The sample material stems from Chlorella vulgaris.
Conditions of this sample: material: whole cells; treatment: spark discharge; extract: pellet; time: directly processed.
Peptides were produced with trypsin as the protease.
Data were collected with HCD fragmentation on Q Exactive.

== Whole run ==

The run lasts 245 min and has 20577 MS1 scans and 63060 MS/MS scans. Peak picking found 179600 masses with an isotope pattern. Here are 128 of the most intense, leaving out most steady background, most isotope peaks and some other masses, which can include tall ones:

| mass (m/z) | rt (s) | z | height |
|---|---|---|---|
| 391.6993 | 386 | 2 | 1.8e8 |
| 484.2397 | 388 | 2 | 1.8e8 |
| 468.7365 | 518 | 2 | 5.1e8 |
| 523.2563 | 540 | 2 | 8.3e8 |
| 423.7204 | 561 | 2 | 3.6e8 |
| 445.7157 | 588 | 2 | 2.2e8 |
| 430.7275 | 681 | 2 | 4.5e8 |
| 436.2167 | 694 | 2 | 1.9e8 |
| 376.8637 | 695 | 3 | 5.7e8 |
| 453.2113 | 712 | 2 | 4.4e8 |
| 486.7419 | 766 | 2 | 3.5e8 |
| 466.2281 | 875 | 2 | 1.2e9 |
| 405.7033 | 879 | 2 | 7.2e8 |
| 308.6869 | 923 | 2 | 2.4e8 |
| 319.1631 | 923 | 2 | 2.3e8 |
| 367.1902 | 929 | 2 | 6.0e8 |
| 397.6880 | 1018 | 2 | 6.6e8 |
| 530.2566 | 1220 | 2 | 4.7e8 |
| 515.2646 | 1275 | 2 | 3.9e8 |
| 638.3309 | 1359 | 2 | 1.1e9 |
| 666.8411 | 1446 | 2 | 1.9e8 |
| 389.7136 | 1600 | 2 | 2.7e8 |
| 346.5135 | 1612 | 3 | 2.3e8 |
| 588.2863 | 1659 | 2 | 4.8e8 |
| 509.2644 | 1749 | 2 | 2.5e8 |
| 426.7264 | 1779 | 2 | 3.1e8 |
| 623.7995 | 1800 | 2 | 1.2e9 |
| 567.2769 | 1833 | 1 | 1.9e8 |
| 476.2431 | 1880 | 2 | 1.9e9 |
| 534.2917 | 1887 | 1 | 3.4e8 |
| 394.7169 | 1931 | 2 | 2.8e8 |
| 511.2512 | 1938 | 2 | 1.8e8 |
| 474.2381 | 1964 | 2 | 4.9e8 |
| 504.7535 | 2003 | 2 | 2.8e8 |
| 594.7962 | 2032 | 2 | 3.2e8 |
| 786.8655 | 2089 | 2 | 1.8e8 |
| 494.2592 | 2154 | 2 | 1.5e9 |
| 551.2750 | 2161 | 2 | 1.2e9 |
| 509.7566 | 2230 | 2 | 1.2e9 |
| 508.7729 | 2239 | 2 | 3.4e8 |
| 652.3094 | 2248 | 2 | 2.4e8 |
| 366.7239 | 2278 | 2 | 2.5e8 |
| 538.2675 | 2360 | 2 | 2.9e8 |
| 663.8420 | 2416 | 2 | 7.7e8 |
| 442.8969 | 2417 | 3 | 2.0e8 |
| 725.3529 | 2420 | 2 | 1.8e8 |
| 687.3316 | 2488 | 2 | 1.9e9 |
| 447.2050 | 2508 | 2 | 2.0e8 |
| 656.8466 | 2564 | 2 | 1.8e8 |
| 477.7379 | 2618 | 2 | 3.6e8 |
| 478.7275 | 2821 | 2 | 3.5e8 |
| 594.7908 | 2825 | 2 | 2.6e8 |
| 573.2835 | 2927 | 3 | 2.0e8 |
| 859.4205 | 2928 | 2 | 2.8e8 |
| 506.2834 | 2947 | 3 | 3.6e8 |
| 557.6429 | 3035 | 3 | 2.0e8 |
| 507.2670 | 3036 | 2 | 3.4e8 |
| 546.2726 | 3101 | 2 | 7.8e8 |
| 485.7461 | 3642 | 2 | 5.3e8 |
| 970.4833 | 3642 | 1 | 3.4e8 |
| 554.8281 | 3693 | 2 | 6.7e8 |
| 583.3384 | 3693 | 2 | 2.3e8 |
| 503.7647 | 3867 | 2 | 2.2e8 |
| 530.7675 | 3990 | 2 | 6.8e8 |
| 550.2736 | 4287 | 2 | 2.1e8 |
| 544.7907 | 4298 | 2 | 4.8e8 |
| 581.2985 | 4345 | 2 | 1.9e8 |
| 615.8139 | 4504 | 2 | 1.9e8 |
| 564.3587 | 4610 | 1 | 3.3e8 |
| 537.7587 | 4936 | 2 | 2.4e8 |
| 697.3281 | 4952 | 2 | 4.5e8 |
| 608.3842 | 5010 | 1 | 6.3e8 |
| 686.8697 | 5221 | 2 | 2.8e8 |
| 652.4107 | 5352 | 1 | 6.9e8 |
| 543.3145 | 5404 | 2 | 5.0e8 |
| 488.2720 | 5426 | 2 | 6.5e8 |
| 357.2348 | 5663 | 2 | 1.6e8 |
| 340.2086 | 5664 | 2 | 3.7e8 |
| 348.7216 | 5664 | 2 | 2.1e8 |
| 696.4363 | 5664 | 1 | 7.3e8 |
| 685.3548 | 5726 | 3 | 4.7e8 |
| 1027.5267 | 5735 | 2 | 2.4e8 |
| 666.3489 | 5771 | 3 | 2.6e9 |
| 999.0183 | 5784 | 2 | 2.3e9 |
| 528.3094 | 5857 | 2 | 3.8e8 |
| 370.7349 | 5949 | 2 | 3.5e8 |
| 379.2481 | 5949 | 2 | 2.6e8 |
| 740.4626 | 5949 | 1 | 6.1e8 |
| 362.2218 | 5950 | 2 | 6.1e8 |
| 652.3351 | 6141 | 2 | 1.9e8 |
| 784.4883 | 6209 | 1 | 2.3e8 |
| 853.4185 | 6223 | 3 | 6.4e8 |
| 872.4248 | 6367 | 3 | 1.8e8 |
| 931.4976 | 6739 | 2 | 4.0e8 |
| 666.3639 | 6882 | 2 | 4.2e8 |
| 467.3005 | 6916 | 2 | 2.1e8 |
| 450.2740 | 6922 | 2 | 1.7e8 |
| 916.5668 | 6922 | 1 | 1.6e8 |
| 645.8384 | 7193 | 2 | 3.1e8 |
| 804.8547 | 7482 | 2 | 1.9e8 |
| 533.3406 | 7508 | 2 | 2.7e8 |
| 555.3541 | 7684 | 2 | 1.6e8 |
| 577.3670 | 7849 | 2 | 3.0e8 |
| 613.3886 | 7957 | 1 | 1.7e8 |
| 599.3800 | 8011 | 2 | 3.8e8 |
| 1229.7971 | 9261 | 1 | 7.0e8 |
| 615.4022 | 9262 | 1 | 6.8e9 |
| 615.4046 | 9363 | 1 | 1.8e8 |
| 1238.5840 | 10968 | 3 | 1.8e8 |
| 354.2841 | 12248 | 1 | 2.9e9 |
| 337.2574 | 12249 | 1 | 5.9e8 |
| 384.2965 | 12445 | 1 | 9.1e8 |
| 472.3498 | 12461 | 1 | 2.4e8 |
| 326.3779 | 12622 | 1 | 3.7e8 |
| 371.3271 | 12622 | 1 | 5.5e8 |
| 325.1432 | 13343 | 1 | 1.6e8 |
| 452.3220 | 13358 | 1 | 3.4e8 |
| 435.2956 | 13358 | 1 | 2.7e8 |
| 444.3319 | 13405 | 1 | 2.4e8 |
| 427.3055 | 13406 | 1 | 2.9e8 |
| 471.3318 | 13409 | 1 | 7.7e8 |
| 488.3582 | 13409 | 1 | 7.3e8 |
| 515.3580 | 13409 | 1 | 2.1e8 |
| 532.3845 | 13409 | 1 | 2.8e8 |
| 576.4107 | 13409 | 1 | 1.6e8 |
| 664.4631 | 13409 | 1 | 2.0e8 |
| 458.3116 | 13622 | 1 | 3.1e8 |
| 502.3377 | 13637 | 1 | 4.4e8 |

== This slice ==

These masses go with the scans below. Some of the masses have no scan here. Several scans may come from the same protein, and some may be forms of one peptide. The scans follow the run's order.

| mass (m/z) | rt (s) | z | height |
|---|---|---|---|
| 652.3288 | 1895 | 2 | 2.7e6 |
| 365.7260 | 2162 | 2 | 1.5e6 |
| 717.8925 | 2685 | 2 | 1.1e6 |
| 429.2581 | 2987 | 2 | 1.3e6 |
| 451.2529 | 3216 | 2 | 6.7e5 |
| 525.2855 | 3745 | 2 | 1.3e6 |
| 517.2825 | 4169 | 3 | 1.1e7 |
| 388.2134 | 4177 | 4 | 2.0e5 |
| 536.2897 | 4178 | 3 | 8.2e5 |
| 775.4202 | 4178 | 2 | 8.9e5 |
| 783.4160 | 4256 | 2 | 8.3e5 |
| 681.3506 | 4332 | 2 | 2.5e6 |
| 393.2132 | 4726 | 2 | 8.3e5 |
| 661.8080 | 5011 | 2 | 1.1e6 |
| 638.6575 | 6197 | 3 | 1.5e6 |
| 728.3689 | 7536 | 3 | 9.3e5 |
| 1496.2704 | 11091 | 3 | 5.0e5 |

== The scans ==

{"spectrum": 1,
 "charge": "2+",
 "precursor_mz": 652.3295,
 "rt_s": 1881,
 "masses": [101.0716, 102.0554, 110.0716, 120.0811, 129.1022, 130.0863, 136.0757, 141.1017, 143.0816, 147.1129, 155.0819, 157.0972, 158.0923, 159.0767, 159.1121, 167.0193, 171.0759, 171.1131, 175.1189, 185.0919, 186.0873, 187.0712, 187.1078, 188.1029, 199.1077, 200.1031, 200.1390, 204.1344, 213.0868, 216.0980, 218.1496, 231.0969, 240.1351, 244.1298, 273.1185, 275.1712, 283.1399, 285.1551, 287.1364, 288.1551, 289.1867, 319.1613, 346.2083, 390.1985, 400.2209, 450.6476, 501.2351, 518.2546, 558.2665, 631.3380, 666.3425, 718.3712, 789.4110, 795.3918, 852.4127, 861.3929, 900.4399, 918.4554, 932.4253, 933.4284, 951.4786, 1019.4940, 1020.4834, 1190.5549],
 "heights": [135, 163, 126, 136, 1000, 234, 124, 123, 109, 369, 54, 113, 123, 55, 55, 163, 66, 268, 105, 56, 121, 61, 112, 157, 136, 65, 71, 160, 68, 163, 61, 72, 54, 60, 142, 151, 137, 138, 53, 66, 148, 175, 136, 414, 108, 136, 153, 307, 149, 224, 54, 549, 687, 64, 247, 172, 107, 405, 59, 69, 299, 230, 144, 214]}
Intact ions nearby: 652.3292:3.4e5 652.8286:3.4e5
Ion assignments: Imm-Q = 101.0716, Imm-E = 102.0554, y1-H2O = 129.1022, y1-NH3 = 130.0863, y1 = 147.1129, internal AS = 159.0767, b2 = 171.1131, internal NT-CO = 188.1029, internal QA = 200.1031, internal TE-H2O = 213.0868, internal NT = 216.0980, internal TE = 231.0969, y2-H2O = 244.1298, internal GNT = 273.1185, b3 = 285.1551, y3 = 319.1613, y4 = 390.1985, internal ASIQ = 400.2209, y5-NH3 = 501.2351, y5 = 518.2546, y11-H2O²⁺ = 558.2665, y6 = 631.3380, y7 = 718.3712, y8 = 789.4110, y9-H2O = 900.4399, y9 = 918.4554, y10 = 1019.4940, y12 = 1190.5549
Peptide: LGNTEASIQAGDK (99%)

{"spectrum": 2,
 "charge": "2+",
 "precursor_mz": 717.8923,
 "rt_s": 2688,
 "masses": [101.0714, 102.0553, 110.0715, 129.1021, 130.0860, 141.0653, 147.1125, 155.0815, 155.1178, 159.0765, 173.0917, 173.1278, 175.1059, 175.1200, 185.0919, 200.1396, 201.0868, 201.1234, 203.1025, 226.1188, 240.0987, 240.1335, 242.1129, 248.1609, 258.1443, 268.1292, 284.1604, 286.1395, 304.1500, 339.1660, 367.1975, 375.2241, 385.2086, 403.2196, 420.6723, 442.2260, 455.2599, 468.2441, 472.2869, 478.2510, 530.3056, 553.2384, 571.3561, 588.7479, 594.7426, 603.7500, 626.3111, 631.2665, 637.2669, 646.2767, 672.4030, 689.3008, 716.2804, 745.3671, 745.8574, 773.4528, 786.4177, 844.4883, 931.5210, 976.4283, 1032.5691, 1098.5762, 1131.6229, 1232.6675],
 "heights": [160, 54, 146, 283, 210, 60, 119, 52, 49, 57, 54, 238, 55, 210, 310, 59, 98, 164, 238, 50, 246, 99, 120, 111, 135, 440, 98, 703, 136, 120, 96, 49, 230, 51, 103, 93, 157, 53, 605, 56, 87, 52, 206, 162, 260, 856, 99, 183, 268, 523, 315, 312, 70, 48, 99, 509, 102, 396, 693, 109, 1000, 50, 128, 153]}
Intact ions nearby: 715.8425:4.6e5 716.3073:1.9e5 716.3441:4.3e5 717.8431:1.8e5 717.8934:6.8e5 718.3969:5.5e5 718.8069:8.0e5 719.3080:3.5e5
Ion assignments: internal SA-H2O = 141.0653, internal AT-H2O = 155.0815, internal SA = 159.0765, internal AT = 173.0917, internal TV-CO = 173.1278, a2 = 175.1059, y1 = 175.1200, b2-H2O = 185.0919, internal TV = 201.1234, b2 = 203.1025, b3-H2O = 286.1395, b3 = 304.1500, a4 = 375.2241, b4-H2O = 385.2086, b4 = 403.2196, y4-NH3 = 455.2599, y4 = 472.2869, y5 = 571.3561, y6 = 672.4030, b8-H2O = 745.3671, y7 = 773.4528, y8 = 844.4883, y9 = 931.5210, y10 = 1032.5691
Peptide: TTTVTSATTVPVTR (99%)

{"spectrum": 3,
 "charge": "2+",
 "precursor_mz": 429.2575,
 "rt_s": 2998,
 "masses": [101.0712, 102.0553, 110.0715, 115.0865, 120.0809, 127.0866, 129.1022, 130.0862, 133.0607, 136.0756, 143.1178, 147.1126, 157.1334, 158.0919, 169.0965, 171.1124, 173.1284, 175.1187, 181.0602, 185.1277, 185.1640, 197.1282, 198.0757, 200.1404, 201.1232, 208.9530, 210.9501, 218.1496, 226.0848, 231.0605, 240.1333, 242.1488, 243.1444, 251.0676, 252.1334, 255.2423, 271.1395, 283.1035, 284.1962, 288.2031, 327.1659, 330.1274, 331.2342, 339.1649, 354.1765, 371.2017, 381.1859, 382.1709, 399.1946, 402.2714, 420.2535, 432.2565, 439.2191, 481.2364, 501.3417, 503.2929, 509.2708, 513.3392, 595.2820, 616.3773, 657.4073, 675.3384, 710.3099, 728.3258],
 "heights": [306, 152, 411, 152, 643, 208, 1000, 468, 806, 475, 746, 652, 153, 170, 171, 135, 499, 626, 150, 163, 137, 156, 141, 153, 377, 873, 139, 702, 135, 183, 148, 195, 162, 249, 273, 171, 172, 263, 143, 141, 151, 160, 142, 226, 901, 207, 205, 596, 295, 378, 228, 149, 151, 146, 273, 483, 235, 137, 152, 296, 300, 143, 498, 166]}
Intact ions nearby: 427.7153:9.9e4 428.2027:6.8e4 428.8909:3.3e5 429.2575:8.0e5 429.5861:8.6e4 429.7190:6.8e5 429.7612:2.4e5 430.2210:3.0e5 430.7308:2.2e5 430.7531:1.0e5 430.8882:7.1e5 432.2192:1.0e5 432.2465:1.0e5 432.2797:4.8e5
Ion assignments: a1 = 101.0712, y1-H2O = 129.1022, y1-NH3 = 130.0862, y1 = 147.1126, y2-H2O = 200.1404, y2-NH3 = 201.1232, y2 = 218.1496, b2-H2O = 226.0848, internal LVA = 284.1962, y3 = 331.2342, b3-H2O = 339.1649, y4 = 402.2714, precursor-H2O²⁺ = 420.2535, b4-NH3 = 439.2191, y5 = 501.3417, b5-H2O = 509.2708
Peptide: QDLVAIAK (99%)

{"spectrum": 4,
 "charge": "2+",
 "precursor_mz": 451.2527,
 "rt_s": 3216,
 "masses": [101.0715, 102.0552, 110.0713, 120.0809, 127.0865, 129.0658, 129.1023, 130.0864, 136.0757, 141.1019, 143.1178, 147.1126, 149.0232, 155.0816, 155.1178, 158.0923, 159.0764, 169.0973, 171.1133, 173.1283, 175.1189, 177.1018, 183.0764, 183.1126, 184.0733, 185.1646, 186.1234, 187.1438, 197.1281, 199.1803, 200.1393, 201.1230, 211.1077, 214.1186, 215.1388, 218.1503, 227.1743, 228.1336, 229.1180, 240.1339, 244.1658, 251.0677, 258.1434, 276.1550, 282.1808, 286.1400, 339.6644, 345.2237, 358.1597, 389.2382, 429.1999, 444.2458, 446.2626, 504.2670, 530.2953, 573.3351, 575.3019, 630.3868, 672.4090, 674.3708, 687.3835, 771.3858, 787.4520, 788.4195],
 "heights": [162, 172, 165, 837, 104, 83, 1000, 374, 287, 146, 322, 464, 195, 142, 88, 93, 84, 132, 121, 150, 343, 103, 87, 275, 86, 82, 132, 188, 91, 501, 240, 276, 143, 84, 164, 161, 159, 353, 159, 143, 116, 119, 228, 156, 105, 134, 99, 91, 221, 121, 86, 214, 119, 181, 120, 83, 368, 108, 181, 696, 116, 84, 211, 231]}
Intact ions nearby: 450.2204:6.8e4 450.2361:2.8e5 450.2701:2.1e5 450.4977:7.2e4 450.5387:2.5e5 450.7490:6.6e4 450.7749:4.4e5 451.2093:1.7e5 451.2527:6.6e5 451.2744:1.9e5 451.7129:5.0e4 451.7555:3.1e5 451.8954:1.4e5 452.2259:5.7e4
Ion assignments: Imm-E = 102.0552, y1-H2O = 129.1023, y1-NH3 = 130.0864, y1 = 147.1126, a2 = 200.1393, b2-NH3 = 211.1077, b2 = 228.1336, y2-H2O = 258.1434, y2 = 276.1550, internal VAD = 286.1400, internal DIE = 358.1597, y3 = 389.2382, internal ADIE = 429.1999, y4 = 504.2670, y5 = 575.3019, y6 = 674.3708, y7-NH3 = 771.3858, y7 = 788.4195
Peptide: LNVADIEK (99%)

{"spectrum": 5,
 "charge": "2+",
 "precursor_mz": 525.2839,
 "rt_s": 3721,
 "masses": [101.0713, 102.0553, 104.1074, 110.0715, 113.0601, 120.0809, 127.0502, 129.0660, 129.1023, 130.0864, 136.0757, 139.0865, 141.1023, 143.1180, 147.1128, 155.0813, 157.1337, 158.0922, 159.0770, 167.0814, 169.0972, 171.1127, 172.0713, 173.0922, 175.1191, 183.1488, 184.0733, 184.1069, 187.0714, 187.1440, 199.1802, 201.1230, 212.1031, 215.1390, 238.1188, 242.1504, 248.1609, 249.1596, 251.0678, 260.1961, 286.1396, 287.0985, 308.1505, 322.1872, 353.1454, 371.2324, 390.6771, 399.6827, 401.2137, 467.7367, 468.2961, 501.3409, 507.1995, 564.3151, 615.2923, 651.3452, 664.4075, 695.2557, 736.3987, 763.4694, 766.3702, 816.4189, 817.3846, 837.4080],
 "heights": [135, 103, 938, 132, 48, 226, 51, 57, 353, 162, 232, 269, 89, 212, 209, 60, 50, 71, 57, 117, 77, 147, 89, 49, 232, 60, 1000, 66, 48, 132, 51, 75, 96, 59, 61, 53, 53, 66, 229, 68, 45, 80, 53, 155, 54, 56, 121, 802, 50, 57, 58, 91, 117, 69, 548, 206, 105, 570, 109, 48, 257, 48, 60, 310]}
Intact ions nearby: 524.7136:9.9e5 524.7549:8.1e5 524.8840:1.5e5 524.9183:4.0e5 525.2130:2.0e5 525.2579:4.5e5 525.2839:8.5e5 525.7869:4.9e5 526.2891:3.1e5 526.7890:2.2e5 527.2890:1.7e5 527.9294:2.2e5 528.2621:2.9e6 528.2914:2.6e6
Ion assignments: Imm-Q = 101.0713, y1-H2O = 129.1023, y1-NH3 = 130.0864, Imm-Y = 136.0757, y1 = 147.1128, b2 = 172.0713, y2 = 260.1961, b3 = 287.0985, y3-NH3 = 371.2324, y4 = 501.3409, y5 = 664.4075, y6 = 763.4694
Peptide: NGDVYLQLK (90%)

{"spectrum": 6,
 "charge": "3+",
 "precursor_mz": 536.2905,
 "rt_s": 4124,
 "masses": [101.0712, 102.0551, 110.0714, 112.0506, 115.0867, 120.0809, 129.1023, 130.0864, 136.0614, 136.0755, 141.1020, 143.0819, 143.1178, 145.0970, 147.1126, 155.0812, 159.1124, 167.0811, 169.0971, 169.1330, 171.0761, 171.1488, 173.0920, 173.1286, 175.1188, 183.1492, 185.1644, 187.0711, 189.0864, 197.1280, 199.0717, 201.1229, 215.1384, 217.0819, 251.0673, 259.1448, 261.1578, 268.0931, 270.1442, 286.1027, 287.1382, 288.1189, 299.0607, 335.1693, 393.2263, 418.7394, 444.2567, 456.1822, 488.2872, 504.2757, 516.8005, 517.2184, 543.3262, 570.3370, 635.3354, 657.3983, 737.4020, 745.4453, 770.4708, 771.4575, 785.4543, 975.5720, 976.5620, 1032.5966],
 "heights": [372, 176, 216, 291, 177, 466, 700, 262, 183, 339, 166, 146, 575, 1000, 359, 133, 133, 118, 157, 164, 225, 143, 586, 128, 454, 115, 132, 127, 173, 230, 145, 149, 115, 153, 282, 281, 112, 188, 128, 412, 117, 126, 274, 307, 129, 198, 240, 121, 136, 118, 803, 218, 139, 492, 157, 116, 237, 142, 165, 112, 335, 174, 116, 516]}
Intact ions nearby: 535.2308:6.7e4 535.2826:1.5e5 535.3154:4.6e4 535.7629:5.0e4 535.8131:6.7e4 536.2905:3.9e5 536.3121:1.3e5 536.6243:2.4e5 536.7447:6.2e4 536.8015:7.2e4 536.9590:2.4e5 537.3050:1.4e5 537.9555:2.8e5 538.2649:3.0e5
Ion assignments: Imm-H = 110.0714, a2 = 145.0970, b2-H2O = 155.0812, b2 = 173.0920, y1 = 175.1188, internal TAP = 270.1442, b3 = 288.1189, internal VVH[Carbamidomethyl] = 393.2263, y7²⁺ = 418.7394, y4 = 444.2567, y9²⁺ = 516.8005, y5 = 543.3262, y6 = 737.4020, y9 = 1032.5966
Peptide: TADTSVPVVH[Carbamidomethyl]VTAPR (90%)

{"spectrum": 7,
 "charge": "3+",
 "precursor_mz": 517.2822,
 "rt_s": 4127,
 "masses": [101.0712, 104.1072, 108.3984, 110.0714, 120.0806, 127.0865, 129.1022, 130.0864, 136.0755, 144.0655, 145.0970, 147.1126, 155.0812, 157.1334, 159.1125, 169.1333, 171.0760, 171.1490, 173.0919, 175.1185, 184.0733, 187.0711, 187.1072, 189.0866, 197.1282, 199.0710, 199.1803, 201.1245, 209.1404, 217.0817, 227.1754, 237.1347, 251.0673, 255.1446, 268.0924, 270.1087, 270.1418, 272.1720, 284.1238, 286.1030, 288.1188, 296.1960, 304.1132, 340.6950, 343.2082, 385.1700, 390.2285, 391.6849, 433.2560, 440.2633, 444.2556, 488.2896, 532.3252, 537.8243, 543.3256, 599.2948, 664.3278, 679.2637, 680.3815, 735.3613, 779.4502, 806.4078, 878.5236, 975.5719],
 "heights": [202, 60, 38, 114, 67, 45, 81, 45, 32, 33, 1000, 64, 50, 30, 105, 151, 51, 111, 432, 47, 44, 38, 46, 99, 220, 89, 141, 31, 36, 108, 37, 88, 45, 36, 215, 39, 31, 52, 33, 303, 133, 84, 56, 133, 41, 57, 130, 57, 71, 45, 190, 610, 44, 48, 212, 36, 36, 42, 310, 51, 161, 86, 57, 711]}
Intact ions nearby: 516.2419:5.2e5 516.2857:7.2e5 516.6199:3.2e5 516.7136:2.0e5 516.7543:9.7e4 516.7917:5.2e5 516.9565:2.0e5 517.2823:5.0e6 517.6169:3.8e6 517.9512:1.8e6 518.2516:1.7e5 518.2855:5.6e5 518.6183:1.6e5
Compared with scan 6, the neutral mass is about 57.02 Da lighter. Shared peaks include scan 6's b2, b3, y1, y4 and y5. Shifted by that mass, divided by the ion's charge: scan 6's y6 to 680.3815, y7²⁺ to 390.2285, y9 to 975.5719, y9²⁺ to 488.2896.
Ion assignments: Imm-H = 110.0714, a2 = 145.0970, b2-H2O = 155.0812, internal SV-CO = 159.1125, internal VP-CO = 169.1333, internal TS-H2O = 171.0760, b2 = 173.0919, y1 = 175.1185, internal AD = 187.0711, internal SV = 187.1072, internal TS = 189.0866, internal VP = 197.1282, internal DT-H2O = 199.0710, internal VT = 201.1245, internal VH-CO = 209.1404, internal DT = 217.0817, internal VH = 237.1347, y2-NH3 = 255.1446, b3-H2O = 270.1087, y2 = 272.1720, internal DTS-H2O = 286.1030, b3 = 288.1188, internal VPV = 296.1960, internal DTS = 304.1132, y6²⁺ = 340.6950, y3 = 343.2082, y7²⁺ = 390.2285, internal PVVH = 433.2560, y4 = 444.2556, y9²⁺ = 488.2896, internal PVVHV = 532.3252, y10²⁺ = 537.8243, y5 = 543.3256, y6 = 680.3815, y7 = 779.4502, y8 = 878.5236, y9 = 975.5719
Peptide: TADTSVPVVHVTAPR (99%)

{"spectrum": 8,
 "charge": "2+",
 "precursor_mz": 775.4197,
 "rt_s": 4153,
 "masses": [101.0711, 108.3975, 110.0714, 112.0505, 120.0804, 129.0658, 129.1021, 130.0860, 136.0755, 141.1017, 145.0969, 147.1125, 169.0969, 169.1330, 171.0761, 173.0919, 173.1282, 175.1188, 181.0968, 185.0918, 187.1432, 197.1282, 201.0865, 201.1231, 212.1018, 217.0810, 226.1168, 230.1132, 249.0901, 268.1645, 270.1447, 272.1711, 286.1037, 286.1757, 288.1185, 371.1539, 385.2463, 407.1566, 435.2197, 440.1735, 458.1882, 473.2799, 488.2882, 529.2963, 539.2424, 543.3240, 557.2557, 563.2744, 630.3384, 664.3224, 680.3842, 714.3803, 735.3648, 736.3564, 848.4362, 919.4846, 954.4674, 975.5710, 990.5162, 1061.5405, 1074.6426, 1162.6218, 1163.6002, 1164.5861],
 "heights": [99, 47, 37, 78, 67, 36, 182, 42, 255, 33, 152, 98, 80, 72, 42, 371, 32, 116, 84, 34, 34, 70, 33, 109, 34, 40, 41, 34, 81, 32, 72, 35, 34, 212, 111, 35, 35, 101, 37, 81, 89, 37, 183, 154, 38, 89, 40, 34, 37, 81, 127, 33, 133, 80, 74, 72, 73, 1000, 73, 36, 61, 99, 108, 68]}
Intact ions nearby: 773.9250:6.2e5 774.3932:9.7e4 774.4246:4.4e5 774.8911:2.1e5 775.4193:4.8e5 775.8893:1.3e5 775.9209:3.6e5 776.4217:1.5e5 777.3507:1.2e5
The same neutral mass as scan 7, at another charge and at about the same time. Shared peaks include scan 7's b2, b3, y1, y2, y5, y6, y9 and y9²⁺.
Ion assignments: Imm-H = 110.0714, internal AP-CO = 141.1017, a2 = 145.0969, internal AP = 169.0969, internal VP-CO = 169.1330, b2 = 173.0919, internal VT-CO = 173.1282, y1 = 175.1188, internal VP = 197.1282, internal VT = 201.1231, internal DT = 217.0810, internal TAP = 270.1447, y2 = 272.1711, b3 = 288.1185, b4-H2O = 371.1539, b5-H2O = 458.1882, y9²⁺ = 488.2882, y5 = 543.3240, b6-H2O = 557.2557, y6 = 680.3842, y9 = 975.5710, y10 = 1074.6426
Peptide: TADTSVPVVHVTAPR (99%)
Apparently also in the isolation window: TALVTAAAIATQNSSK, charge 2, m/z 773.92; its peaks: y1 = 147.1125, b3 = 286.1757, b4 = 385.2463, y4 = 435.2197, y5 = 563.2744, y6 = 664.3224, y7 = 735.3648, y9 = 919.4846, y10 = 990.5162

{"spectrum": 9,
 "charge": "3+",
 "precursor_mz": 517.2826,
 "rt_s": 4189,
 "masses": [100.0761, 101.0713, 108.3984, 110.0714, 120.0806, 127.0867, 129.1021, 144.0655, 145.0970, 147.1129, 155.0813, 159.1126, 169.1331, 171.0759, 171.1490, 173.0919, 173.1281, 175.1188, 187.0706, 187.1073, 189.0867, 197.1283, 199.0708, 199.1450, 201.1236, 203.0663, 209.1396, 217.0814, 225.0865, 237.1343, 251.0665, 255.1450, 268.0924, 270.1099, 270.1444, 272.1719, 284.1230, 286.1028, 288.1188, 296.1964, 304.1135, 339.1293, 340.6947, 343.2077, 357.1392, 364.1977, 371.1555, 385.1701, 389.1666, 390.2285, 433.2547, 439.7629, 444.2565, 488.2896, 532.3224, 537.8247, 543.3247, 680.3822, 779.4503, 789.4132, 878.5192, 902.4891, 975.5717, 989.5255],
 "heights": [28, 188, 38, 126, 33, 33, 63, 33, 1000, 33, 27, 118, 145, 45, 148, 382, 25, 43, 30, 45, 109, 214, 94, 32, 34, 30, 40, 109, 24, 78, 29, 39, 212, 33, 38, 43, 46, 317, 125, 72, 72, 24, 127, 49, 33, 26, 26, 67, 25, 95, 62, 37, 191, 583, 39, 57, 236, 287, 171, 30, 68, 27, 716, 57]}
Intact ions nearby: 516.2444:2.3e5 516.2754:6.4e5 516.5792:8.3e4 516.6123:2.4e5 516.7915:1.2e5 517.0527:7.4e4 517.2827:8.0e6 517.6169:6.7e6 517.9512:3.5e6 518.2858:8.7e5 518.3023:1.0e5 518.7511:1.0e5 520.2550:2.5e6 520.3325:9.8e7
The same neutral mass as scan 8, in a different charge state. Shared peaks include that scan's b2, b3, y1, y2, y5, y6, y9 and y9²⁺.
Ion assignments: Imm-H = 110.0714, a2 = 145.0970, b2-H2O = 155.0813, internal SV-CO = 159.1126, internal VP-CO = 169.1331, internal TS-H2O = 171.0759, internal VV-CO = 171.1490, b2 = 173.0919, internal VT-CO = 173.1281, y1 = 175.1188, internal AD = 187.0706, internal SV = 187.1073, internal TS = 189.0867, internal VP = 197.1283, internal DT-H2O = 199.0708, internal VV = 199.1450, internal VT = 201.1236, internal VH-CO = 209.1396, internal DT = 217.0814, internal VH = 237.1343, y2-NH3 = 255.1450, b3-H2O = 270.1099, internal TAP = 270.1444, y2 = 272.1719, internal DTS-H2O = 286.1028, b3 = 288.1188, internal VPV = 296.1964, internal DTS = 304.1135, y6²⁺ = 340.6947, y3 = 343.2077, b4-H2O = 371.1555, b4 = 389.1666, y7²⁺ = 390.2285, internal PVVH = 433.2547, y8²⁺ = 439.7629, y4 = 444.2565, y9²⁺ = 488.2896, internal PVVHV = 532.3224, y10²⁺ = 537.8247, y5 = 543.3247, y6 = 680.3822, y7 = 779.4503, y8 = 878.5192, y9 = 975.5717
Peptide: TADTSVPVVHVTAPR (99%)

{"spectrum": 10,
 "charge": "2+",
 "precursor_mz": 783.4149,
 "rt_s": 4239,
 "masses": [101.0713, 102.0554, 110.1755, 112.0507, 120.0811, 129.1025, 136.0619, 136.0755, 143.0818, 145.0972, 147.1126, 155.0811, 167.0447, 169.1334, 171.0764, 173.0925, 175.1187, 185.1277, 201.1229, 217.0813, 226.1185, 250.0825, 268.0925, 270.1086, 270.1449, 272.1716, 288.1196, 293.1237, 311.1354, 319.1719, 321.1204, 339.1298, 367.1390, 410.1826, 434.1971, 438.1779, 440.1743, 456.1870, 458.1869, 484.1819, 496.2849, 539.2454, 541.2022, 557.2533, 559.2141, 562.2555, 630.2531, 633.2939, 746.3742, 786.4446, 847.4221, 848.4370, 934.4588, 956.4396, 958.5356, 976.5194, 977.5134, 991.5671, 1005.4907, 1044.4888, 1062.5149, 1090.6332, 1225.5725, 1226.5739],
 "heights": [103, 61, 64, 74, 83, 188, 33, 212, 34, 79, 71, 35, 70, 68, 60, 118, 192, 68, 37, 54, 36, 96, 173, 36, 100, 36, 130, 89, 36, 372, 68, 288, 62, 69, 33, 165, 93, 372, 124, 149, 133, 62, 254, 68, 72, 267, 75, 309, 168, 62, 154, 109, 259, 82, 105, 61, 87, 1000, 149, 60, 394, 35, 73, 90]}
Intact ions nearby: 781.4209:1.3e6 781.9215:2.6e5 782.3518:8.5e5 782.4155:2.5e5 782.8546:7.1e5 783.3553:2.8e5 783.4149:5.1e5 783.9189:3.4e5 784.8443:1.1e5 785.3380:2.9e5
Ion assignments: a2 = 145.0972, b2-H2O = 155.0811, b2 = 173.0925, y1 = 175.1187, b3-H2O = 270.1086, internal TAP = 270.1449, y2 = 272.1716, b3 = 288.1196, b5-H2O = 458.1869, y9²⁺ = 496.2849, b6-H2O = 557.2533, y9 = 991.5671, b10-H2O = 1005.4907, y10 = 1090.6332
Peptide: TADTSVPVVH[Oxidation]VTAPR (30%) / anything else (70%)

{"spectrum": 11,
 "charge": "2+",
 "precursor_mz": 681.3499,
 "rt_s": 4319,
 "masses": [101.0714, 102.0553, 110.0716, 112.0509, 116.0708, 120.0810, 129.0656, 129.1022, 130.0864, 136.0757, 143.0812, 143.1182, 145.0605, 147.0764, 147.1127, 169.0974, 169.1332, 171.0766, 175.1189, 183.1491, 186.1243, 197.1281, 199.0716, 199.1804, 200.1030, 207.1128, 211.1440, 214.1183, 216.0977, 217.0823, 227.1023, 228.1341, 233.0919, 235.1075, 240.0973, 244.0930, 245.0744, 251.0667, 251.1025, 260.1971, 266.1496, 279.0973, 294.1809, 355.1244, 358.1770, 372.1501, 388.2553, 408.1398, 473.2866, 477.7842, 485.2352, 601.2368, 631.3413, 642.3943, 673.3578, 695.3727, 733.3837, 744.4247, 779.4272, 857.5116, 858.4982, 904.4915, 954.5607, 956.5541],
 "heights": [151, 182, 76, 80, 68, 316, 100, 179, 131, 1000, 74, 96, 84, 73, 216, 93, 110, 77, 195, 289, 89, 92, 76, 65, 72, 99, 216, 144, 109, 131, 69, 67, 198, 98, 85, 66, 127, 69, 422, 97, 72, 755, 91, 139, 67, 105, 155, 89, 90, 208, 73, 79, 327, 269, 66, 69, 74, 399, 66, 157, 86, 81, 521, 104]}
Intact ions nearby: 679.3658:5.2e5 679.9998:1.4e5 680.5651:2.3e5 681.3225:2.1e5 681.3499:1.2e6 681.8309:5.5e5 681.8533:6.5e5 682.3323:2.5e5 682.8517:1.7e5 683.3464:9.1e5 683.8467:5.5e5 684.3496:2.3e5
Ion assignments: internal GA-CO = 101.0714, Imm-E = 102.0553, internal GA = 129.0656, y1-H2O = 129.1022, y1-NH3 = 130.0864, Imm-Y = 136.0757, y1 = 147.1127, internal PI-CO = 183.1491, internal PI = 211.1440, internal NE-CO = 216.0977, internal DE-CO = 217.0823, internal EP = 227.1023, internal IN = 228.1341, internal NE = 244.0930, internal DE = 245.0744, a2 = 251.1025, y2 = 260.1971, b2 = 279.0973, internal NEGA = 372.1501, y4 = 388.2553, b3 = 408.1398, y9²⁺ = 477.7842, y6 = 631.3413, y7 = 744.4247, y8 = 857.5116, y9 = 954.5607
Peptide: YDEPIINEGAIK (99%)

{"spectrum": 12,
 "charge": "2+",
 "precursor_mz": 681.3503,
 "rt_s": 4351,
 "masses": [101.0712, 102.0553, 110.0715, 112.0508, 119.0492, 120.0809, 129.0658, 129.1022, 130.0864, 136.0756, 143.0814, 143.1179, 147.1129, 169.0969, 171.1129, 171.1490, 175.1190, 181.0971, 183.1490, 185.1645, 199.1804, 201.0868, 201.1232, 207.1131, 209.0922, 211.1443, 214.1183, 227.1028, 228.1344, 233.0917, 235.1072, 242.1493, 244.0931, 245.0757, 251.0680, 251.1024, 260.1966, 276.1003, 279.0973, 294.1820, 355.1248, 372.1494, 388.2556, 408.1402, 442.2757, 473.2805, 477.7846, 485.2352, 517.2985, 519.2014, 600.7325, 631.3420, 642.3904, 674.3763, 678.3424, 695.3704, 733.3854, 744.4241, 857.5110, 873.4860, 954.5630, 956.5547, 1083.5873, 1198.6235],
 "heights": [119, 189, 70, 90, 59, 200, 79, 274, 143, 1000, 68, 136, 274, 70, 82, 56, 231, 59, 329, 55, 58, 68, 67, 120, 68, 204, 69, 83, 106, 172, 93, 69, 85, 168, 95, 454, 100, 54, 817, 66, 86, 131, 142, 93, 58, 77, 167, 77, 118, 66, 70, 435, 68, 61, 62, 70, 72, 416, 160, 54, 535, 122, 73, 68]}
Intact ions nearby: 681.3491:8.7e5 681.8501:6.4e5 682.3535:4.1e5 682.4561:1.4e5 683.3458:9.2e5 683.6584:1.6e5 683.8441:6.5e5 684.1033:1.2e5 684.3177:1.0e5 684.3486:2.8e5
Same precursor as scan 11. Shared peaks include scan 11's y1, y2, y4, y6, y7, y8, y9 and y9²⁺.
Ion assignments: internal GA-CO = 101.0712, Imm-E = 102.0553, internal GA = 129.0658, y1-H2O = 129.1022, y1-NH3 = 130.0864, Imm-Y = 136.0756, y1 = 147.1129, internal PI-CO = 183.1490, internal EP-H2O = 209.0922, internal PI = 211.1443, internal EP = 227.1028, internal IN = 228.1344, internal GAI = 242.1493, internal NE = 244.0931, internal DE = 245.0757, a2 = 251.1024, y2 = 260.1966, b2 = 279.0973, internal NEGA = 372.1494, y4 = 388.2556, b3 = 408.1402, y9²⁺ = 477.7846, y5 = 517.2985, y6 = 631.3420, y7 = 744.4241, y8 = 857.5110, y9 = 954.5630, y11 = 1198.6235
Peptide: YDEPIINEGAIK (99%)

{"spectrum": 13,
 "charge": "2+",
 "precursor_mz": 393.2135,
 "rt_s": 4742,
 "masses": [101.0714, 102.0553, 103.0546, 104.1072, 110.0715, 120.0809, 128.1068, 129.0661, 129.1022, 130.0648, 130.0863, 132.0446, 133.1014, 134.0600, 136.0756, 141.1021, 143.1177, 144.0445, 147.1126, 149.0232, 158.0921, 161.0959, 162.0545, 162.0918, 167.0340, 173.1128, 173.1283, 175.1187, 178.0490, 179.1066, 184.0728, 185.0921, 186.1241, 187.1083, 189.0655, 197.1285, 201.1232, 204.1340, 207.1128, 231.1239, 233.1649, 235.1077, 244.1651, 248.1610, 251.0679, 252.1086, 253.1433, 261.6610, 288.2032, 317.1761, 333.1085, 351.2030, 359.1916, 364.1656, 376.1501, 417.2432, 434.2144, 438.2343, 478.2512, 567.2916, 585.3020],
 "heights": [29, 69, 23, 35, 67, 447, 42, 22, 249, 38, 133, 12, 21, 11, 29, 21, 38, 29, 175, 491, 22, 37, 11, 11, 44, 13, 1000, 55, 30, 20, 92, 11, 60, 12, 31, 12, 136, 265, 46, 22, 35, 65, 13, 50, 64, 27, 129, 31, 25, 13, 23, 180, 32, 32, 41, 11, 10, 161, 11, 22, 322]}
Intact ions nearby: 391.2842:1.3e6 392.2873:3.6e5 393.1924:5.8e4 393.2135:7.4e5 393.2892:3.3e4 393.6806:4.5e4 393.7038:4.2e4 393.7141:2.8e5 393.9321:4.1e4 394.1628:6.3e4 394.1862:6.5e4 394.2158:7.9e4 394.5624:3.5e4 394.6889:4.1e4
Ion assignments: Imm-F = 120.0809, y1-H2O = 129.1022, y1-NH3 = 130.0863, y1 = 147.1126, a2 = 173.1283, y2-H2O = 186.1241, y2-NH3 = 187.1083, b2 = 201.1232, y2 = 204.1340, internal FS-CO = 207.1128, internal FS = 235.1077, y3 = 351.2030, y4 = 438.2343, y5-H2O = 567.2916, y5 = 585.3020
Peptide: SLFSFGK (99%)

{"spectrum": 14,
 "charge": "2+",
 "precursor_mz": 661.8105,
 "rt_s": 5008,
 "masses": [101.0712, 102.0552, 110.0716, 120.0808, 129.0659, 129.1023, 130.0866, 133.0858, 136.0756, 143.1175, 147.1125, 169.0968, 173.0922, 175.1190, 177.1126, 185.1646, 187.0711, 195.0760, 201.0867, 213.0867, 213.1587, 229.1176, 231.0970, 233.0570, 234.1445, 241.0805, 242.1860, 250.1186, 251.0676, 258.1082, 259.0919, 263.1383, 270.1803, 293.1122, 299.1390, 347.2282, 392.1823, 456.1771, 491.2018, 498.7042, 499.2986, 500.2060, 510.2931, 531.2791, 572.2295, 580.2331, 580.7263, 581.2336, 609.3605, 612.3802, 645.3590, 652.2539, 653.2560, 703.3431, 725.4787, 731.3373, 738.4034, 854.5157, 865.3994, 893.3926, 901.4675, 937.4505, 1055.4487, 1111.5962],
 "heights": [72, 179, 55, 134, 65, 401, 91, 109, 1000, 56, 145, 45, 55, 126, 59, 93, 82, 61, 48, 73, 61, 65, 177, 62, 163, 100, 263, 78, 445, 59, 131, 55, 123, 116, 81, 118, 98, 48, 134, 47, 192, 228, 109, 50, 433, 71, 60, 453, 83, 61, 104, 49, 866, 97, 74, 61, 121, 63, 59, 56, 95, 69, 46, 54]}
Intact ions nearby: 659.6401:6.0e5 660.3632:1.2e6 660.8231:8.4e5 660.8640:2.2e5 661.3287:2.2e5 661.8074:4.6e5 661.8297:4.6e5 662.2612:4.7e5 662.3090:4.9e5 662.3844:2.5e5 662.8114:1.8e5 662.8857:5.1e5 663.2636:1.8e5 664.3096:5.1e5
Ion assignments: a1 = 102.0552, y1-H2O = 129.1023, y1-NH3 = 130.0866, Imm-Y = 136.0756, y1 = 147.1125, a2 = 231.0970, y2 = 234.1445, b2-H2O = 241.0805, b2 = 259.0919, y3 = 347.2282, internal YEV = 392.1823, internal EYY = 456.1771, y4 = 510.2931, y5 = 609.3605, y6 = 738.4034, y7 = 901.4675
Peptide: EEYYEVYLSK (99%)

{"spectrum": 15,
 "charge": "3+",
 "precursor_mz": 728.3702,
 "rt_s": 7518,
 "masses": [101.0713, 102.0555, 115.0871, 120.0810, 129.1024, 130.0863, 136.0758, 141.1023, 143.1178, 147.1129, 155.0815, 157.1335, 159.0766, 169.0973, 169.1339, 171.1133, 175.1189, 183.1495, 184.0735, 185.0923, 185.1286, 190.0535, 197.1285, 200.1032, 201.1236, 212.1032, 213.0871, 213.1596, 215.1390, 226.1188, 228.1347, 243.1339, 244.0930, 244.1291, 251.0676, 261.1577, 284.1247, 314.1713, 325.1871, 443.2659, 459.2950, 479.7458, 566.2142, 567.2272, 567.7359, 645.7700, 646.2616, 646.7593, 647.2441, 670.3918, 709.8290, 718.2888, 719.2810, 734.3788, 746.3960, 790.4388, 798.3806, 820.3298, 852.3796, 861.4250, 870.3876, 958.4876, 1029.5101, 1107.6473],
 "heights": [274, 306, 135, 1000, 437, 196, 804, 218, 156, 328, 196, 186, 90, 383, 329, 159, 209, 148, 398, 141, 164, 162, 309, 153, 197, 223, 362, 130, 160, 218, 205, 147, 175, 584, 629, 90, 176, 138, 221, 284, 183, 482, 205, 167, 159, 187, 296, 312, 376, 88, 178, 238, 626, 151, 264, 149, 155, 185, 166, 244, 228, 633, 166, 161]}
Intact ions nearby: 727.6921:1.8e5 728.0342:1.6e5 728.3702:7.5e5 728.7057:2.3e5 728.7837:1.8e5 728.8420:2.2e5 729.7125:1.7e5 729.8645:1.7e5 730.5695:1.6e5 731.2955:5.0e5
Ion assignments: Imm-Q = 101.0713, a1 = 102.0555, y1-H2O = 129.1024, y1-NH3 = 130.0863, Imm-Y = 136.0758, y1 = 147.1129, b2-H2O = 213.0871, b3-H2O = 284.1247, y4 = 459.2950, y9²⁺ = 479.7458, y7 = 746.3960, b7-H2O = 852.3796, y8 = 861.4250, b7 = 870.3876, y9 = 958.4876, y10 = 1029.5101
Peptide: ETAYYELLAVAPDASEAQIK selected as M+1 (90%)

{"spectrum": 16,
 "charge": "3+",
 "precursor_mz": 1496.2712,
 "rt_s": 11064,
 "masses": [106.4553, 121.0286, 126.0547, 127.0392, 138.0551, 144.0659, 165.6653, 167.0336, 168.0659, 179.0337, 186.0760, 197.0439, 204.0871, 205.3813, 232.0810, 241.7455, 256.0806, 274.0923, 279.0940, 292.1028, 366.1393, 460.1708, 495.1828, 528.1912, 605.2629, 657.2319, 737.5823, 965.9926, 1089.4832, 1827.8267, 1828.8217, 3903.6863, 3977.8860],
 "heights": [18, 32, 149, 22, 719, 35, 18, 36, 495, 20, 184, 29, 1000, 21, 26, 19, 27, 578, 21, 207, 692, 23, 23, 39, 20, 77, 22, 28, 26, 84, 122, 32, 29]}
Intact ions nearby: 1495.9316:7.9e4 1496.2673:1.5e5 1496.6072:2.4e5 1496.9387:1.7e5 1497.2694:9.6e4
Ion assignments: none
Peptide: no peptide assigned

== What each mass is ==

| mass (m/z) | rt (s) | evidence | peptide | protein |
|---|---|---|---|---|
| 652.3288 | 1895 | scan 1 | LGNTEASIQAGDK | PDZ domain-containing protein (A0A9D4TRE5) |
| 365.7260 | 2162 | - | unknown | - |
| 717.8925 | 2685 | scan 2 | TTTVTSATTVPVTR | Uncharacterized protein (A0A9D4TGZ0) |
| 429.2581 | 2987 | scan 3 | QDLVAIAK | Structure-specific endonuclease subunit SLX1 homolog (A0A9D4TGA2) |
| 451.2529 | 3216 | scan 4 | LNVADIEK | Structure-specific endonuclease subunit SLX1 homolog (A0A9D4TGA2) |
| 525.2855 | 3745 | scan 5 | NGDVYLQLK | PDZ domain-containing protein (A0A9D4TRE5) |
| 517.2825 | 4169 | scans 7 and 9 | TADTSVPVVHVTAPR | Uncharacterized protein (A0A9D4TGZ0) |
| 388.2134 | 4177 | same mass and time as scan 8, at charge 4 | TADTSVPVVHVTAPR | Uncharacterized protein (A0A9D4TGZ0) |
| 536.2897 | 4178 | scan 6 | TADTSVPVVH[Carbamidomethyl]VTAPR | Uncharacterized protein (A0A9D4TGZ0) |
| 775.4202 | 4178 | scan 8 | TADTSVPVVHVTAPR | Uncharacterized protein (A0A9D4TGZ0) |
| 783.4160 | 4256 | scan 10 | TADTSVPVVH[Oxidation]VTAPR (only a guess) | Uncharacterized protein (A0A9D4TGZ0), if the peptide is right |
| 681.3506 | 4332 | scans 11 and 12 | YDEPIINEGAIK | PDZ domain-containing protein (A0A9D4TRE5) |
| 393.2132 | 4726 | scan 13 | SLFSFGK | PDZ domain-containing protein (A0A9D4TRE5) |
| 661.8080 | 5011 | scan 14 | EEYYEVYLSK | PDZ domain-containing protein (A0A9D4TRE5) |
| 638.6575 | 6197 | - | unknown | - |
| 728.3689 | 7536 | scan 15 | ETAYYELLAVAPDASEAQIK selected as M+1 | Structure-specific endonuclease subunit SLX1 homolog (A0A9D4TGA2) |
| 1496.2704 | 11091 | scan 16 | unknown | - |

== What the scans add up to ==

- Scans 1, 5, 11, 12, 13 and 14: 5 peptides of PDZ domain-containing protein (D9Q98_004147, A0A9D4TRE5). These scans cover residues 70-79, 102-114, 143-151, 309-320 and 324-330 of its 332 residues.
- Scans 2, 6, 7, 8 and 9: 2 peptides of Uncharacterized protein (D9Q98_008985, A0A9D4TGZ0). These scans cover residues 828-856 of its 864 residues. Scan 10 may belong here too.
- Scans 3, 4 and 15: 3 peptides of Structure-specific endonuclease subunit SLX1 homolog (D9Q98_008232, A0A9D4TGA2). These scans cover residues 743-762, 1012-1019 and 1306-1313 of its 1317 residues.